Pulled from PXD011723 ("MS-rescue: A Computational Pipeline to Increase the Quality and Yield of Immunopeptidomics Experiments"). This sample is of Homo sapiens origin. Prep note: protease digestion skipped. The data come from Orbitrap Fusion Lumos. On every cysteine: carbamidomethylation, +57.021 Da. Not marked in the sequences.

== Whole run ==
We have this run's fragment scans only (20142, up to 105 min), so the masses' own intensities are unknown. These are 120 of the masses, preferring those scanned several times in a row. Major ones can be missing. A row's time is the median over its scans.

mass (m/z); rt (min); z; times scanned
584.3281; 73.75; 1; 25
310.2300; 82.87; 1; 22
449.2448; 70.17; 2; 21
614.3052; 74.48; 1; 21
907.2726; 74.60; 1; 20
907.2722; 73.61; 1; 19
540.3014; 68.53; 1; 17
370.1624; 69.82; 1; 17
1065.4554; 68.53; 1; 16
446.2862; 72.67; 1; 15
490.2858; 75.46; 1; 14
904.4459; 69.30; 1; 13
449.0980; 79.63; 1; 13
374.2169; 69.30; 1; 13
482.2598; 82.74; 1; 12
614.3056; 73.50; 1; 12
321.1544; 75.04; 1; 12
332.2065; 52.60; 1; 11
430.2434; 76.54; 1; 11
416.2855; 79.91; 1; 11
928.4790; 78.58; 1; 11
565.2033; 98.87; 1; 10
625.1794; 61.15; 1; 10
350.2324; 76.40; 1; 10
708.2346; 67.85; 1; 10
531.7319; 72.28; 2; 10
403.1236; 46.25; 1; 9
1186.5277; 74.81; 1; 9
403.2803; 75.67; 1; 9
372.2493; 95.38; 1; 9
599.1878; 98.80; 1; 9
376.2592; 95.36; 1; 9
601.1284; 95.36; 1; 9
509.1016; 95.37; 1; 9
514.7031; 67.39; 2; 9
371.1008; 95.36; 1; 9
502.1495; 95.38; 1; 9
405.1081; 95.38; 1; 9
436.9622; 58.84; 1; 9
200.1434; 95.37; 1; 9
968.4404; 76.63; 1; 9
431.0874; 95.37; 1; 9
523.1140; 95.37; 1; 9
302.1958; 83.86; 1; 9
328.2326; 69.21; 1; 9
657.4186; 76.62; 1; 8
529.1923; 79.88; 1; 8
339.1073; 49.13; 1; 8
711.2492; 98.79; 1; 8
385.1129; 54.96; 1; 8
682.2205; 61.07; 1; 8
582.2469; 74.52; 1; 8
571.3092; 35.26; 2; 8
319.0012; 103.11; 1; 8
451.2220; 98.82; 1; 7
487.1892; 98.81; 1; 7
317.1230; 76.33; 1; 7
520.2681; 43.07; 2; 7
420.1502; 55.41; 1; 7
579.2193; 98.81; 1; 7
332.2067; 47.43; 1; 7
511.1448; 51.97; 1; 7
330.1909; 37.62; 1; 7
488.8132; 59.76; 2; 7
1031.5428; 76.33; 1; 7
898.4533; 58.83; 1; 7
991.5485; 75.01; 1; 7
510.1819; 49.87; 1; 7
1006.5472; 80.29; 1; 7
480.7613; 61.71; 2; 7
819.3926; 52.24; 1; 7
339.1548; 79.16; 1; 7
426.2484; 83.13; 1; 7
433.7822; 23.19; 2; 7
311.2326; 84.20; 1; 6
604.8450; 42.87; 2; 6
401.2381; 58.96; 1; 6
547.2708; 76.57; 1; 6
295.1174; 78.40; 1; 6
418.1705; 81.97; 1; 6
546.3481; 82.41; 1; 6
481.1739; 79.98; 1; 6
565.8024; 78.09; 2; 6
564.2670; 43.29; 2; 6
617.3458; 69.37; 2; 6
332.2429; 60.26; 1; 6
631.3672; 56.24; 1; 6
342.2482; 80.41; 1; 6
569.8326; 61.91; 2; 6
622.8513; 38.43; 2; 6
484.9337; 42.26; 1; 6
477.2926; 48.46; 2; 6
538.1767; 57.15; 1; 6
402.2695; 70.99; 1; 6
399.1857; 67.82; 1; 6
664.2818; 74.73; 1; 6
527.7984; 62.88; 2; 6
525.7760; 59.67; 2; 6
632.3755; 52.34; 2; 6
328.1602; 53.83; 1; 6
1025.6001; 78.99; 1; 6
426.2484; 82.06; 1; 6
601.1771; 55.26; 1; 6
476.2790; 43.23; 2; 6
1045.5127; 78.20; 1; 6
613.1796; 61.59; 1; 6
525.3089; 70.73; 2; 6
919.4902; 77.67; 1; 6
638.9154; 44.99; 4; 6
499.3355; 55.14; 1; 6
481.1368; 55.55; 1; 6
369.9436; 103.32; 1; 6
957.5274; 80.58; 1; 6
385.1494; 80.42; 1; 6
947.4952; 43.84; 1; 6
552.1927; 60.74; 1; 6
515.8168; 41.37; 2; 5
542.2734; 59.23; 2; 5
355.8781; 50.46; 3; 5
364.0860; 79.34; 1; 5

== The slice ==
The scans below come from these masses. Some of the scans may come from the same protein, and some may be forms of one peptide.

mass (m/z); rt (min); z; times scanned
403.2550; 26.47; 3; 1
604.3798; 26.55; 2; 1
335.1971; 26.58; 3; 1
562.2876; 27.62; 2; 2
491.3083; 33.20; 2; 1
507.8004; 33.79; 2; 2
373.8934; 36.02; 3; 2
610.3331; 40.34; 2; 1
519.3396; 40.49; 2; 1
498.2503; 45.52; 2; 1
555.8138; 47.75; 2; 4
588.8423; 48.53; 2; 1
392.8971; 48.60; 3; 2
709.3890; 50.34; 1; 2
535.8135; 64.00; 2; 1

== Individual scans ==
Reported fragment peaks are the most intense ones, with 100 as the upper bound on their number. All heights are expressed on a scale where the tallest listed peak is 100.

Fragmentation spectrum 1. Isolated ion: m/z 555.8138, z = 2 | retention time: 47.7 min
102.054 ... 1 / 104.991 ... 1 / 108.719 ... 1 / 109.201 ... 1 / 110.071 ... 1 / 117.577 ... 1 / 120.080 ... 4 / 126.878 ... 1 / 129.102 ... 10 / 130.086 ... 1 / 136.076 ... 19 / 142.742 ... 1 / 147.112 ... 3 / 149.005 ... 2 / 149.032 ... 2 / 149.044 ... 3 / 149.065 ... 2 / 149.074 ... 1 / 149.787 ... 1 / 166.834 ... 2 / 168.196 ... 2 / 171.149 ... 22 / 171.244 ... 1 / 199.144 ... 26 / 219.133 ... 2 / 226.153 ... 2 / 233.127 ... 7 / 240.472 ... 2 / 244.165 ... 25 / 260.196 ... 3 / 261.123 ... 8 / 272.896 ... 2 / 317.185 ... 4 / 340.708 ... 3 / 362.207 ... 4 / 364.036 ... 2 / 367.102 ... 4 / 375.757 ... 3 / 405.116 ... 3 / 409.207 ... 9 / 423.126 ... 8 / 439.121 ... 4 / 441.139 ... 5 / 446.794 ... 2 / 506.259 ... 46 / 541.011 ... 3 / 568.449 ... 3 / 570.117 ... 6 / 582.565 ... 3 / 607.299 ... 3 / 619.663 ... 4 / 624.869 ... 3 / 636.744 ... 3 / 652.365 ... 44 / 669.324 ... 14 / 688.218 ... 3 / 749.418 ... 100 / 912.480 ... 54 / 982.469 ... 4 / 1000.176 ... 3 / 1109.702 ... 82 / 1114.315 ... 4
What each peak is: y1-18 = 129.102 | y1-17 = 130.086 | imm Y = 136.076 | y1 = 147.112 | a2 = 171.149 | b2 = 199.144 | y2-18 = 226.153 | int YP-28 = 233.127 | y2 = 244.165 | int YP = 261.123 | b3 = 362.207 | int PPVD = 409.207 | int PPPVD = 506.259 | y6 = 652.365 | y7 = 749.418 | y8 = 912.480
Top candidate: VVYPPPVDPK (confidence 99%)
From: Fatty acyl-CoA reductase 1 (FAR1, Q8WVX9)

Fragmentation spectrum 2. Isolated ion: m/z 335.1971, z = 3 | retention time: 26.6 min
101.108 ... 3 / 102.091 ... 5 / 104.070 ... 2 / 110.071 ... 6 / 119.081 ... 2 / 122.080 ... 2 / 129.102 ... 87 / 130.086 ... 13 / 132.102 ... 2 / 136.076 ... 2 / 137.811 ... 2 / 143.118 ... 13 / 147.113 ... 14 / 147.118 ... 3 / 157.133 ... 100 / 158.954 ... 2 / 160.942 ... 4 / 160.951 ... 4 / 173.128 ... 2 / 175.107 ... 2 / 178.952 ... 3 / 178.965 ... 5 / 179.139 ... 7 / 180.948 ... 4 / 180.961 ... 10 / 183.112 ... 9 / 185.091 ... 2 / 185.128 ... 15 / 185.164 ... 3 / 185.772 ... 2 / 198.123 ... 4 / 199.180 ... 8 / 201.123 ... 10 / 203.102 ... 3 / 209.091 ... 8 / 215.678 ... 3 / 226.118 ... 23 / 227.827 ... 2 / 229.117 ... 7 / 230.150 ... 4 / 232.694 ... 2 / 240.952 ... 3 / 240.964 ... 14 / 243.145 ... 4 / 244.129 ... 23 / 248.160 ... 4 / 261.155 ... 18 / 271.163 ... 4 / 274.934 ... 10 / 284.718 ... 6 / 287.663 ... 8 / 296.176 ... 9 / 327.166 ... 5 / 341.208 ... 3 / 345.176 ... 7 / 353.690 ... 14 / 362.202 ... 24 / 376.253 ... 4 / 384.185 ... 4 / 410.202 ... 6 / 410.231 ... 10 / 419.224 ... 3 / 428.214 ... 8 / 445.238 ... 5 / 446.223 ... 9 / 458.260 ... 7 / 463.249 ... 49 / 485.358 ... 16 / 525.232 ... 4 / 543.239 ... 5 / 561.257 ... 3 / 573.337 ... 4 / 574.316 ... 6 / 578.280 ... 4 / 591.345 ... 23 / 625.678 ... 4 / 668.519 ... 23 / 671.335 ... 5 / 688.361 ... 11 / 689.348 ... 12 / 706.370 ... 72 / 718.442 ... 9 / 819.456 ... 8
What each peak is: imm K = 101.108 | y1-18 = 129.102 | y1-17 = 130.086 | y1 = 147.113 | a2 = 157.133 | int TT-28 = 175.107 | int TT-18 = 185.091 | b2 = 185.128 | int LD-28 = 201.123 | int TT = 203.102 | int LD = 229.117 | int KT = 230.150 | y2-18 = 243.145 | y2-17 = 244.129 | y2 = 261.155 | y5-17^2 = 287.663 | y5^2 = 296.176 | y3-17 = 345.176 | y6^2 = 353.690 | y3 = 362.202 | y7^2 = 410.231 | y4-18 = 445.238 | y4-17 = 446.223 | y8-17^2 = 458.260 | y4 = 463.249 | y5-18 = 573.337 | y5-17 = 574.316 | y5 = 591.345 | y6-18 = 688.361 | y6-17 = 689.348 | y6 = 706.370 | y7 = 819.456
Top candidate: AILDKTTNK (confidence 99%)
From: RNA-binding motif, single-stranded-interacting protein 1 (RBMS1, P29558) (or a close relative)

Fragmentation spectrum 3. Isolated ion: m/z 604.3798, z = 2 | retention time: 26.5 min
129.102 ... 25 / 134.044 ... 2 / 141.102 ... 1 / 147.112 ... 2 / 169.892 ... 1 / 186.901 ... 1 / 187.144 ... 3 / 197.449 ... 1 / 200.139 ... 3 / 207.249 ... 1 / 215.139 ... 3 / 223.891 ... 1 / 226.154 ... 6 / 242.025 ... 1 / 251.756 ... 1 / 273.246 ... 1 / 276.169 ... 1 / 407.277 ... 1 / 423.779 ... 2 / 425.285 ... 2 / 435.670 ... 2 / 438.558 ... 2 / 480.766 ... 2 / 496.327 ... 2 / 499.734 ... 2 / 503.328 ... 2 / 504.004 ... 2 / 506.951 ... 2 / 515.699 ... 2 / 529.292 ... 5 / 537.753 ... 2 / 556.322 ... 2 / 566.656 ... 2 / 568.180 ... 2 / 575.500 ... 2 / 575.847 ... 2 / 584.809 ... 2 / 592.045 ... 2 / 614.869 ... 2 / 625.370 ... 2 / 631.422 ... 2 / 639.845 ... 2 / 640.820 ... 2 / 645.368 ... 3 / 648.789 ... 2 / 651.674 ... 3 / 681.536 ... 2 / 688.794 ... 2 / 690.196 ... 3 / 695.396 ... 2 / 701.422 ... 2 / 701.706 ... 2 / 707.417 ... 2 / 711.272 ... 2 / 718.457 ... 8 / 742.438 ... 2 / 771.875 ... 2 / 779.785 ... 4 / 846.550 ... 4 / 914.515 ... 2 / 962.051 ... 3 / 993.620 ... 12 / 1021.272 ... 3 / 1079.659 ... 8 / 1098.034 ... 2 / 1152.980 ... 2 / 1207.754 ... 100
What each peak is: y1-18 = 129.102 | y1 = 147.112 | a2 = 187.144 | b2 = 215.139 | y7^2 = 423.779 | y4 = 503.328 | y5 = 631.422 | y6-17 = 701.422 | y6 = 718.457 | y7 = 846.550 | y8 = 993.620 | p = 1207.754
Top candidate: TLFKSKISRK (confidence 90%)
From: Septin-9 (SEPTIN9, Q9UHD8)

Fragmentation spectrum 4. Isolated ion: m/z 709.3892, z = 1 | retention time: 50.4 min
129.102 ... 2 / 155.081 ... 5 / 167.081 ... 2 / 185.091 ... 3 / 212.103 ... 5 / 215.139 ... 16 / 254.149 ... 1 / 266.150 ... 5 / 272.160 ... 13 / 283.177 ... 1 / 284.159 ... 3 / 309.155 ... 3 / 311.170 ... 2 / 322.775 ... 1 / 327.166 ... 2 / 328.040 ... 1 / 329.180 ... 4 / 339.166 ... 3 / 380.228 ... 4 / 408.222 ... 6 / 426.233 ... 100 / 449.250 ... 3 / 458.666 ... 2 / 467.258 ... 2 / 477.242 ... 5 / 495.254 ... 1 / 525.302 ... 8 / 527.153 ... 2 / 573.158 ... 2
What each peak is: b2 = 185.091 | y3-18 = 266.150 | b3 = 284.159 | b5-18 = 408.222 | b5 = 426.233 | y6 = 525.302
Top candidate: SPVAAPPA (confidence 40%); GPGPVSVP (confidence 30%); none of these (confidence 30%)
Another sequence also explains some of the peaks.
From: Forkhead box protein D1 (FOXD1, Q16676), if the peptide is right

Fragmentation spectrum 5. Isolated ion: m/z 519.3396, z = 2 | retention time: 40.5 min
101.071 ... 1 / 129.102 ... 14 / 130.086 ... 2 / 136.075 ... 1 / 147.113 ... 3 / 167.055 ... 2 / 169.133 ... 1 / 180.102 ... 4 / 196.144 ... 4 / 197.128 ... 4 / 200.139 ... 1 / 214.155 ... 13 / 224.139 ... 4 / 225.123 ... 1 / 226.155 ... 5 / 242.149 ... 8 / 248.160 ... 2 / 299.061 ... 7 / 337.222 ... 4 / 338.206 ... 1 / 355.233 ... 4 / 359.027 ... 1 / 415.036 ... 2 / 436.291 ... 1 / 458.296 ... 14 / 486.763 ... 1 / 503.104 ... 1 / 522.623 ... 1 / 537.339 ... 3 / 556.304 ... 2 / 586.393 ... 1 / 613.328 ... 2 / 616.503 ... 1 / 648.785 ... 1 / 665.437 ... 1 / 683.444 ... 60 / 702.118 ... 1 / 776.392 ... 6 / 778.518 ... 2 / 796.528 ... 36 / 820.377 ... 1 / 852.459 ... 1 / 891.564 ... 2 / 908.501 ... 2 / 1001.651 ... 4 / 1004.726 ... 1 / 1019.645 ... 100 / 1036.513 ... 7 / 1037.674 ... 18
What each peak is: a1 = 101.071 | y1-18 = 129.102 | y1-17 = 130.086 | y1 = 147.113 | a2 = 214.155 | b2-18 = 224.139 | b2-17 = 225.123 | int PK = 226.155 | b2 = 242.149 | y2 = 248.160 | b3-18 = 337.222 | b3-17 = 338.206 | b3 = 355.233 | int LPKP = 436.291 | y4 = 458.296 | int PKPLT = 537.339 | y5 = 586.393 | y6-18 = 665.437 | y6 = 683.444 | y7-18 = 778.518 | y7 = 796.528 | b8 = 891.564 | p = 1037.674
Top candidate: QILPKPLTK (confidence 99%)
From: Putative Polycomb group protein ASXL2 (ASXL2, Q76L83)

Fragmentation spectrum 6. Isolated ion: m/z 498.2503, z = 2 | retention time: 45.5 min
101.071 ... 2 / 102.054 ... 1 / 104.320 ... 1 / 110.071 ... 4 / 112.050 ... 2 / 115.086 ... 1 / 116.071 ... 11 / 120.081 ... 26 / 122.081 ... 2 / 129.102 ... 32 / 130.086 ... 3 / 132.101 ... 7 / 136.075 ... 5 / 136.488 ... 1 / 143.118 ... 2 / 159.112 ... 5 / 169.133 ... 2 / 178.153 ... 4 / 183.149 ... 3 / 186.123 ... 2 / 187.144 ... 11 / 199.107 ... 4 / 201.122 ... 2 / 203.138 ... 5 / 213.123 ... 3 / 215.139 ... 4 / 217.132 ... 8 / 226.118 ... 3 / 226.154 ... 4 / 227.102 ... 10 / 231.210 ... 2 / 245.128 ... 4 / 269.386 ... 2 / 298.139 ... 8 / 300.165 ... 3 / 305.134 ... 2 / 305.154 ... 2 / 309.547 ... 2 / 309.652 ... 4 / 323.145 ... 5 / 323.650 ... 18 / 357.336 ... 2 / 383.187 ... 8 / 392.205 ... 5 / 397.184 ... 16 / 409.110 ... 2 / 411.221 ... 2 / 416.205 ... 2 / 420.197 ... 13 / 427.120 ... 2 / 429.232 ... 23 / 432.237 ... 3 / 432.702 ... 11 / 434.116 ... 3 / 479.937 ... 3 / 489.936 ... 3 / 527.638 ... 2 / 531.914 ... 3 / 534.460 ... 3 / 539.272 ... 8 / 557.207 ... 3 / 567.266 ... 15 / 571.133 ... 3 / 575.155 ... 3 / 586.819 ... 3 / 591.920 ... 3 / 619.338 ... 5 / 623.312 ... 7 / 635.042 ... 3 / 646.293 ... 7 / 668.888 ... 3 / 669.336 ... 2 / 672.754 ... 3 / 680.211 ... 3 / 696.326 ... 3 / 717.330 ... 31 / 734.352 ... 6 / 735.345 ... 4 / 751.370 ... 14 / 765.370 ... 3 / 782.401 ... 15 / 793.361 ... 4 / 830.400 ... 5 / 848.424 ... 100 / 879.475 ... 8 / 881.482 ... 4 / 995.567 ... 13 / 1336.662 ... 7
What each peak is: none made
Top candidate: unidentified

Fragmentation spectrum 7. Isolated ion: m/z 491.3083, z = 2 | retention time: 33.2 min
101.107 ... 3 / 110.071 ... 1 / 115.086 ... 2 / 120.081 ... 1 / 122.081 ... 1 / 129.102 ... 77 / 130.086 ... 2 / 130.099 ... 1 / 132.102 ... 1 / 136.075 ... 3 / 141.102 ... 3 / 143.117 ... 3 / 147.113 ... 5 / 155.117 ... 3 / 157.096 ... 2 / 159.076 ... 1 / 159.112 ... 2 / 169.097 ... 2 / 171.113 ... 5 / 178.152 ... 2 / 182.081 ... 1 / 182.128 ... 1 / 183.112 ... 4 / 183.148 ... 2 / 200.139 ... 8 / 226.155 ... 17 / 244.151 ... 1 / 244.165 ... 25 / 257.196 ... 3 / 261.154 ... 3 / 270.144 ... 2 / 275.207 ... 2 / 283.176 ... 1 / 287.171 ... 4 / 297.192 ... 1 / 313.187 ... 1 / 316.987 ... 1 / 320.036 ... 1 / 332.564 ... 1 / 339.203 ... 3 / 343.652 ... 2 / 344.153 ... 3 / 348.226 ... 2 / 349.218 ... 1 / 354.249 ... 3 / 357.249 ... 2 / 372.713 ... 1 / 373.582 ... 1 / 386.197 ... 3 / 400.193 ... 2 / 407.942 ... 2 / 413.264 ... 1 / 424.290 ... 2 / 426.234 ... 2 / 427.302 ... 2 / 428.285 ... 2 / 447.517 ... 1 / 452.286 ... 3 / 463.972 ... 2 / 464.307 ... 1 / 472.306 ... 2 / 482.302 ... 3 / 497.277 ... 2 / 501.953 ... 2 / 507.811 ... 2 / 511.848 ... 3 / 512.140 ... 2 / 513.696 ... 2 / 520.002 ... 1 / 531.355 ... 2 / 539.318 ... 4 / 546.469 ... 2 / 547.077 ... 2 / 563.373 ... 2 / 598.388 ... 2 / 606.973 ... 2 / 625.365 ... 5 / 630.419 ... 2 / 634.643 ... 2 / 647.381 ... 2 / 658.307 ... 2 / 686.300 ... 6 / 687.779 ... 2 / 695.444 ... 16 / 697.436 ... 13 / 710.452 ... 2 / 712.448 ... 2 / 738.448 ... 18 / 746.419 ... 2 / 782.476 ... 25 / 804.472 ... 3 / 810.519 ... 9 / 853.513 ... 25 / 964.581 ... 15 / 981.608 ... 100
What each peak is: a1 = 101.107 | y1-18 = 129.102 | y1-17 = 130.086 | y1 = 147.113 | b2-18 = 182.128 | b2-17 = 183.112 | b2 = 200.139 | y2-18 = 226.155 | y2 = 244.165 | b3-17 = 270.144 | b3 = 287.171 | b7^2 = 313.187 | int PAVA = 339.203 | y7^2 = 348.226 | y3 = 357.249 | y4 = 428.285 | int PAVAL = 452.286 | p-18^2 = 482.302 | y6 = 598.388 | b7 = 625.365 | y7 = 695.444 | a8 = 710.452 | b8 = 738.448 | y8 = 782.476 | y9 = 853.513 | p = 981.608
Top candidate: KASPAVALPK (confidence 99%)
From: Shugoshin 1 (SGO1, Q5FBB7)

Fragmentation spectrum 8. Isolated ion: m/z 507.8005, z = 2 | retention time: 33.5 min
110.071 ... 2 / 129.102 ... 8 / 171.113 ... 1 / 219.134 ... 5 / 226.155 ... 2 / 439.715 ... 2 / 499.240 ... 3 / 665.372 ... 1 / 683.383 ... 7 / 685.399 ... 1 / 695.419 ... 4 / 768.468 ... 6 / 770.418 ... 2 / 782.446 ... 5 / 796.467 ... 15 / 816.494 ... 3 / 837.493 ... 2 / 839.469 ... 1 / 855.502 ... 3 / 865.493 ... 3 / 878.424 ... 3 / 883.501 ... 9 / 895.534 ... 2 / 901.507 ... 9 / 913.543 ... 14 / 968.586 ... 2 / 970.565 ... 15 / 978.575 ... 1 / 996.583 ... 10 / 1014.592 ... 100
What each peak is: a2 = 171.113 | y2 = 219.134 | b6-18 = 665.372 | b6 = 683.383 | int PARKEI = 695.419 | a7 = 768.468 | b7 = 796.467 | y7 = 816.494 | a8 = 855.502 | b8-18 = 865.493 | b8 = 883.501 | y8-18 = 895.534 | y8 = 913.543 | p = 1014.592
Top candidate: TPARKEISL (confidence 99%)
From: SUMO-interacting motif-containing protein 1 (SIMC1, Q8NDZ2)

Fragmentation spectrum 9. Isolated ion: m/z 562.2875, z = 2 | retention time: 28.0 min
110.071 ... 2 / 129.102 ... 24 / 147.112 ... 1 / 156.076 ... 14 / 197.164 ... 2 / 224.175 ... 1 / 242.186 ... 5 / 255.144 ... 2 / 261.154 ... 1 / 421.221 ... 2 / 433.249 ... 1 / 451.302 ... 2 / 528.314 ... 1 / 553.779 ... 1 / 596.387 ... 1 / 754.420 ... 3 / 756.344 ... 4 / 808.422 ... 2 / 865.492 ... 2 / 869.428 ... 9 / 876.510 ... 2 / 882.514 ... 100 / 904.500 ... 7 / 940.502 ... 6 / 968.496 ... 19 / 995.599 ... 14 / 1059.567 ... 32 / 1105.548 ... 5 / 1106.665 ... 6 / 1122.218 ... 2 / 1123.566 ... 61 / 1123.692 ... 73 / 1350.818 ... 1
What each peak is: imm H = 110.071 | y1 = 156.076 | y2 = 255.144 | b6 = 756.344 | y6 = 808.422 | b7 = 869.428 | b8-64 = 904.500 | a8 = 940.502 | b8 = 968.496 | p = 1123.566
Top candidate: SLDRHM[Oxidation]LVH (confidence 90%)
From: Ras-responsive element-binding protein 1 (RREB1, Q92766)

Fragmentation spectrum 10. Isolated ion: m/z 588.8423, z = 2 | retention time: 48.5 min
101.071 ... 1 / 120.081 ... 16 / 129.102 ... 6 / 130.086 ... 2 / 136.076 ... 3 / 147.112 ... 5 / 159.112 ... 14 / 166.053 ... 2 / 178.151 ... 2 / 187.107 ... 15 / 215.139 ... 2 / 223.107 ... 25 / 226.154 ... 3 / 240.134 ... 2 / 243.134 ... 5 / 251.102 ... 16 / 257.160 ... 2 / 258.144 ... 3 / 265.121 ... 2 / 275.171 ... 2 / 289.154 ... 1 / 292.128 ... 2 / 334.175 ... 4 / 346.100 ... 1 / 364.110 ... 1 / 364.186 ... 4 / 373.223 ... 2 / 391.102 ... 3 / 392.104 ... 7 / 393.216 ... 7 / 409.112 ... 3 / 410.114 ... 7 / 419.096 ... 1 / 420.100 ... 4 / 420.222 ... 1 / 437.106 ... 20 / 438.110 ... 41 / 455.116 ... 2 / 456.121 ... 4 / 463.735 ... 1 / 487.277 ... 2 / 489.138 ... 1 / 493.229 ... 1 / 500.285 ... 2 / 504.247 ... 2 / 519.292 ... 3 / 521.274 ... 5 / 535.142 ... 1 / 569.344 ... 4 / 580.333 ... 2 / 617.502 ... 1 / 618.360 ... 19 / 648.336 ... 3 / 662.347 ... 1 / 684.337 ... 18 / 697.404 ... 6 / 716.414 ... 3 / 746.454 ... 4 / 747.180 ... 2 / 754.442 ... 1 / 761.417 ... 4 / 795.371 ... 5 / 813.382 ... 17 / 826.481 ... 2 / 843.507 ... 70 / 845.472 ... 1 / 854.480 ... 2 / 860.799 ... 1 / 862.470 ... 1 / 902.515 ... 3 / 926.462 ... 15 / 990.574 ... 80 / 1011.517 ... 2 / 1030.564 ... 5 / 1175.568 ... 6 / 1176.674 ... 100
What each peak is: imm Q = 101.071 | imm F = 120.081 | y1-18 = 129.102 | y1-17 = 130.086 | y1 = 147.112 | a2 = 159.112 | b2 = 187.107 | y2-18 = 257.160 | y2-17 = 258.144 | y2 = 275.171 | b3 = 334.175 | int FPK = 373.223 | b7-18^2 = 393.216 | y8-17^2 = 487.277 | int PKPFV = 569.344 | p-17^2 = 580.333 | y5 = 618.360 | int PKPFVQ = 697.404 | y6 = 746.454 | y7-17 = 826.481 | y7 = 843.507 | b8 = 902.515 | y8 = 990.574 | b9 = 1030.564 | p = 1176.674
Top candidate: SVFPKPFVQK (confidence 99%)
From: Lysine-specific demethylase 7A (KDM7A, Q6ZMT4)
Probably mixed in: SYLEYQKVM[Oxidation], 2+, precursor 588.78. Ions: y1 = 166.053 | b2 = 251.102 | y2 = 265.121 | b3 = 364.186 | b4 = 493.229 | y4 = 521.274 | y5 = 684.337 | y6 = 813.382 | y7 = 926.462 | b8 = 1011.517

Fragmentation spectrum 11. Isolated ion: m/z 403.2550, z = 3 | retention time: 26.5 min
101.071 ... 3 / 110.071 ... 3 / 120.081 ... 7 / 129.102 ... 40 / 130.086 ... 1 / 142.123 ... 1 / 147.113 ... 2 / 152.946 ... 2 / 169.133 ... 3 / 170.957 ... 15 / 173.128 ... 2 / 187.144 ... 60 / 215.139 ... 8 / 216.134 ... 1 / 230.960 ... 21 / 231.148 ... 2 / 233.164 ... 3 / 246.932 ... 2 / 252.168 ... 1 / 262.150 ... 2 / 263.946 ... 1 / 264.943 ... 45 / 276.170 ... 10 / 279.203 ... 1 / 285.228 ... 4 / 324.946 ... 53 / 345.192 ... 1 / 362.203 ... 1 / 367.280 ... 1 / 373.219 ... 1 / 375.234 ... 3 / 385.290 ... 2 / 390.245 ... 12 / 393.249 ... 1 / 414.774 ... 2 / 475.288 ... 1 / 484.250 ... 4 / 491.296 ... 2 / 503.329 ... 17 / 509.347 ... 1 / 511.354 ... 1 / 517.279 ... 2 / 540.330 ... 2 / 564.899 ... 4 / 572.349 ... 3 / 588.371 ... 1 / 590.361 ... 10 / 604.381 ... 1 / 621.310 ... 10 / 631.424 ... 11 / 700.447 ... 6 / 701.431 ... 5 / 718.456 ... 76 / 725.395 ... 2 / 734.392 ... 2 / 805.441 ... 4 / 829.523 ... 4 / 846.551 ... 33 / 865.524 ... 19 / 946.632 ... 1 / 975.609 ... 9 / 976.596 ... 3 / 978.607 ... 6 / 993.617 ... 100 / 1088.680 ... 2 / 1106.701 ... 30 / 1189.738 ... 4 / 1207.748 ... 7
The same neutral mass as scan 3, in a different charge state and at about the same time. Recurring here: scan 3's b2, y1, y4, y5, y6, y7 and y8.
What each peak is: imm F = 120.081 | y1-18 = 129.102 | y1-17 = 130.086 | y1 = 147.113 | a2 = 187.144 | b2 = 215.139 | int KS = 216.134 | y4^2 = 252.168 | int FK = 276.170 | b3 = 362.203 | y3-17 = 373.219 | y3 = 390.245 | y7-18^2 = 414.774 | int FKSK = 491.296 | y4 = 503.329 | p^2 = 604.381 | y5 = 631.424 | y6-18 = 700.447 | y6-17 = 701.431 | y6 = 718.456 | y7-17 = 829.523 | y7 = 846.551 | y8-18 = 975.609 | y8-17 = 976.596 | y8 = 993.617 | y9 = 1106.701 | p = 1207.748
Top candidate: TLFKSKISRK (confidence 99%)
From: Septin-9 (SEPTIN9, Q9UHD8)

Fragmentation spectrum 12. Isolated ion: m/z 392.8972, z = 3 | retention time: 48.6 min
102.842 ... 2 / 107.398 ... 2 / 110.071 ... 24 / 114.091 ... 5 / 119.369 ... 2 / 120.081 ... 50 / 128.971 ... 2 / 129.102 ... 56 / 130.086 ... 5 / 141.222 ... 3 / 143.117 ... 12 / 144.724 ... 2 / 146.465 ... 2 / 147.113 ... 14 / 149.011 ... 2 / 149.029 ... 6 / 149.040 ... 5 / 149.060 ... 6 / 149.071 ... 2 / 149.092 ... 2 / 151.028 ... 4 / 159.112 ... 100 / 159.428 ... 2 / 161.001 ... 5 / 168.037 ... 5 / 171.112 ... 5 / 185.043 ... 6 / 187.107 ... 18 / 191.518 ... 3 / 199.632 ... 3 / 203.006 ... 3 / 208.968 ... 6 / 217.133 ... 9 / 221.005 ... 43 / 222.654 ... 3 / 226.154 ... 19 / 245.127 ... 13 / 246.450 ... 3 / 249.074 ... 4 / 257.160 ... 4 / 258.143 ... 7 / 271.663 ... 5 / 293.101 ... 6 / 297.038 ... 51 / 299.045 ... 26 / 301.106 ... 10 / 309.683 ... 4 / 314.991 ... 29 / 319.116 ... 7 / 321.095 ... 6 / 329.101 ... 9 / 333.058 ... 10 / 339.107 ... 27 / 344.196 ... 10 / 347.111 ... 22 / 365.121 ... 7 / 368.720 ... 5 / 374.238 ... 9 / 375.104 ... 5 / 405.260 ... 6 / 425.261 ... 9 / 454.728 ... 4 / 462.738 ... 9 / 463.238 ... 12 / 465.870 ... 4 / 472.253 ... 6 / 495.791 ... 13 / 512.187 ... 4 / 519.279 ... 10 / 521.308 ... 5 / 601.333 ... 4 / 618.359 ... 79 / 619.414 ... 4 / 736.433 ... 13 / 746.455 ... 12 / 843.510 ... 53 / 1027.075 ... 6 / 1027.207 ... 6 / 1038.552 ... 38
The same neutral mass as scan 10, in a different charge state and at about the same time. Recurring here: scan 10's b2, y1, y5, y6 and y7.
What each peak is: imm F = 120.081 | y1-18 = 129.102 | y1-17 = 130.086 | y1 = 147.113 | a2 = 159.112 | b2 = 187.107 | y2-18 = 257.160 | y2-17 = 258.143 | y5^2 = 309.683 | int VFP = 344.196 | y3 = 374.238 | int PFVQ = 472.253 | y8^2 = 495.791 | y4 = 521.308 | y5-17 = 601.333 | y5 = 618.359 | y6 = 746.455 | y7 = 843.510
Top candidate: SVFPKPFVQK (confidence 99%)
From: Lysine-specific demethylase 7A (KDM7A, Q6ZMT4)

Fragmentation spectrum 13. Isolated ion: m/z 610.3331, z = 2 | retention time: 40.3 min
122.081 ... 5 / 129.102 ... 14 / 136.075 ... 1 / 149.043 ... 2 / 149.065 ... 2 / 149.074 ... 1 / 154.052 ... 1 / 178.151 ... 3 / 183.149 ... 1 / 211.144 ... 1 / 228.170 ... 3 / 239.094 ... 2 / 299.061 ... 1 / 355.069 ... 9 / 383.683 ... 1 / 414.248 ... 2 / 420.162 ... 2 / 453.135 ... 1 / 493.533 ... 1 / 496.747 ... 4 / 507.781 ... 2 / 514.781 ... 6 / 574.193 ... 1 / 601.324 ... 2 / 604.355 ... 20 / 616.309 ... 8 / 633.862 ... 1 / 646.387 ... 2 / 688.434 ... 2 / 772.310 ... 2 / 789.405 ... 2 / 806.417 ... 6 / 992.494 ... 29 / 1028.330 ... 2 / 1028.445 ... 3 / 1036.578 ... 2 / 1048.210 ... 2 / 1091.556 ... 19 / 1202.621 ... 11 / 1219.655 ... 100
What each peak is: y1-18 = 129.102 | b2-17 = 211.144 | b2 = 228.170 | b3 = 414.248 | y8^2 = 496.747 | p-18^2 = 601.324 | y5 = 604.355 | b5 = 616.309 | y7 = 806.417 | y8 = 992.494 | y9 = 1091.556 | p = 1219.655
Top candidate: KVWSDPFGRK (confidence 90%)
From: Small integral membrane protein 20 (SMIM20, Q8N5G0)

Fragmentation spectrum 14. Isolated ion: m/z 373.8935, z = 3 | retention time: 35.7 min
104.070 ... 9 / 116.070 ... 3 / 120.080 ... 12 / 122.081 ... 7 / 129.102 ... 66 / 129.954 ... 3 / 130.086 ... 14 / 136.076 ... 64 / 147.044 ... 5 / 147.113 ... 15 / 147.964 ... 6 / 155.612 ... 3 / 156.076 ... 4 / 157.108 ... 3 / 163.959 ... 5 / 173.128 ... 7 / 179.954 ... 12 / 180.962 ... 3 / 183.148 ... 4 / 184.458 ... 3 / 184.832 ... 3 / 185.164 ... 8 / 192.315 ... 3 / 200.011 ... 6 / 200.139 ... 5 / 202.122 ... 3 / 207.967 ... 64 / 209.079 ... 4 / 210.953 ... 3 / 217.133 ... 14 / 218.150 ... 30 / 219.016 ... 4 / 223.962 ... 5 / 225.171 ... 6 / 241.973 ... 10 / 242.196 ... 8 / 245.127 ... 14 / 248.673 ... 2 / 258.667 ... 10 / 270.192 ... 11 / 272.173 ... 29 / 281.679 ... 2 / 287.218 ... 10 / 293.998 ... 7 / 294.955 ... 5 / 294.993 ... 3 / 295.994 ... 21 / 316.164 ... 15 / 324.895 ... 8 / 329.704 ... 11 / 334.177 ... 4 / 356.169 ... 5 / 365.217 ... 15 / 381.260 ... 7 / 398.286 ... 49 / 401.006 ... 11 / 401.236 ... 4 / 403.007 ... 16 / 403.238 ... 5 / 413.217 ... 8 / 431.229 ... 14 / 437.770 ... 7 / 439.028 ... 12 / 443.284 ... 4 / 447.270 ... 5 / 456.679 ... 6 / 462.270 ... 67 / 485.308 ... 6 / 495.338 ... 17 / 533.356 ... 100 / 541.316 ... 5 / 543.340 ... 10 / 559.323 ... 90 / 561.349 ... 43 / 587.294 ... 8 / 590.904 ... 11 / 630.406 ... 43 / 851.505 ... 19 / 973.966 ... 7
What each peak is: imm F = 120.080 | y1-18 = 129.102 | y1-17 = 130.086 | imm Y = 136.076 | y1 = 147.113 | y2-18 = 200.139 | int PF-28 = 217.133 | y2 = 218.150 | a2 = 242.196 | int PF = 245.127 | b2 = 270.192 | b4-18^2 = 272.173 | int PFA = 316.164 | b5^2 = 329.704 | y3 = 365.217 | b3-17 = 381.260 | b3 = 398.286 | int PPFA = 413.217 | y4 = 462.270 | a4 = 533.356 | b4-18 = 543.340 | y5 = 559.323 | b4 = 561.349
Top candidate: RLKYPPFAK (confidence 99%)
From: 3'-5' exoribonuclease 1 (ERI1, Q8IV48)

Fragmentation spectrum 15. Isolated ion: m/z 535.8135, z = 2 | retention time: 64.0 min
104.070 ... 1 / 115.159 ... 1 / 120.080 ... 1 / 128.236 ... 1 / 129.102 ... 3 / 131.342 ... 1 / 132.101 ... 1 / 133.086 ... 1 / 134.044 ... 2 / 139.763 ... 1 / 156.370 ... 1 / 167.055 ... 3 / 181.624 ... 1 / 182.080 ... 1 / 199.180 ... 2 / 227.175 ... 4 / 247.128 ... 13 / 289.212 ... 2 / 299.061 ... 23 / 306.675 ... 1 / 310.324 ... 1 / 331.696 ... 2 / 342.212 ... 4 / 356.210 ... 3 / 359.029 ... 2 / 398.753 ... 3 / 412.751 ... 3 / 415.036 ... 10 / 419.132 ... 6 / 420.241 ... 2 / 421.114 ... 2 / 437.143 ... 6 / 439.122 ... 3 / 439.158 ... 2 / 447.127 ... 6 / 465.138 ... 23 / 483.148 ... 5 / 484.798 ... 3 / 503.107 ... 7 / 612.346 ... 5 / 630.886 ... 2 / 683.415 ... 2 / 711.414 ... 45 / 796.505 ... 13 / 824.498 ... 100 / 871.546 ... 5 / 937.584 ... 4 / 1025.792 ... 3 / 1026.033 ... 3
What each peak is: y1 = 134.044 | int LL-28 = 199.180 | int LL = 227.175 | y2 = 247.128 | b6^2 = 306.675 | b7^2 = 356.210 | b8^2 = 412.751 | b6 = 612.346 | a7 = 683.415 | b7 = 711.414 | a8 = 796.505 | b8 = 824.498 | b9 = 937.584
Top candidate: SGPRTLVLLD (confidence 85%); none of these (confidence 15%)

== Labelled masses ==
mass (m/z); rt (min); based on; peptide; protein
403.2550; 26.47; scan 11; TLFKSKISRK; SEPTIN9
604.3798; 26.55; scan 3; TLFKSKISRK; SEPTIN9
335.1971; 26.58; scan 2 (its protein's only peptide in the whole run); AILDKTTNK; RBMS1 (or a close relative) (rests on one peptide)
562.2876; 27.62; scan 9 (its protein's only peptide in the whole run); SLDRHM[Oxidation]LVH; RREB1 (rests on one peptide)
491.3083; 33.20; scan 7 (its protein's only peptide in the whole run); KASPAVALPK; SGO1 (rests on one peptide)
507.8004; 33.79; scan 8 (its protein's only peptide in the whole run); TPARKEISL; SIMC1 (rests on one peptide)
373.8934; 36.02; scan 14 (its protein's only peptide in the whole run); RLKYPPFAK; ERI1 (rests on one peptide)
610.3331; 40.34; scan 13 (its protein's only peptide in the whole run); KVWSDPFGRK; SMIM20 (rests on one peptide)
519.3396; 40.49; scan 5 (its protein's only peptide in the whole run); QILPKPLTK; ASXL2 (rests on one peptide)
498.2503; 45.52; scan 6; unknown; -
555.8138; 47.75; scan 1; VVYPPPVDPK; FAR1
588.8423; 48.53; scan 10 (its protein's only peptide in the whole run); SVFPKPFVQK; KDM7A (rests on one peptide)
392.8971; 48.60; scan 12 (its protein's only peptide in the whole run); SVFPKPFVQK; KDM7A (rests on one peptide)
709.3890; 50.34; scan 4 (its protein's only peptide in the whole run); SPVAAPPA (only a guess); FOXD1, if the peptide is right (rests on one peptide)
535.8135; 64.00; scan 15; SGPRTLVLLD; -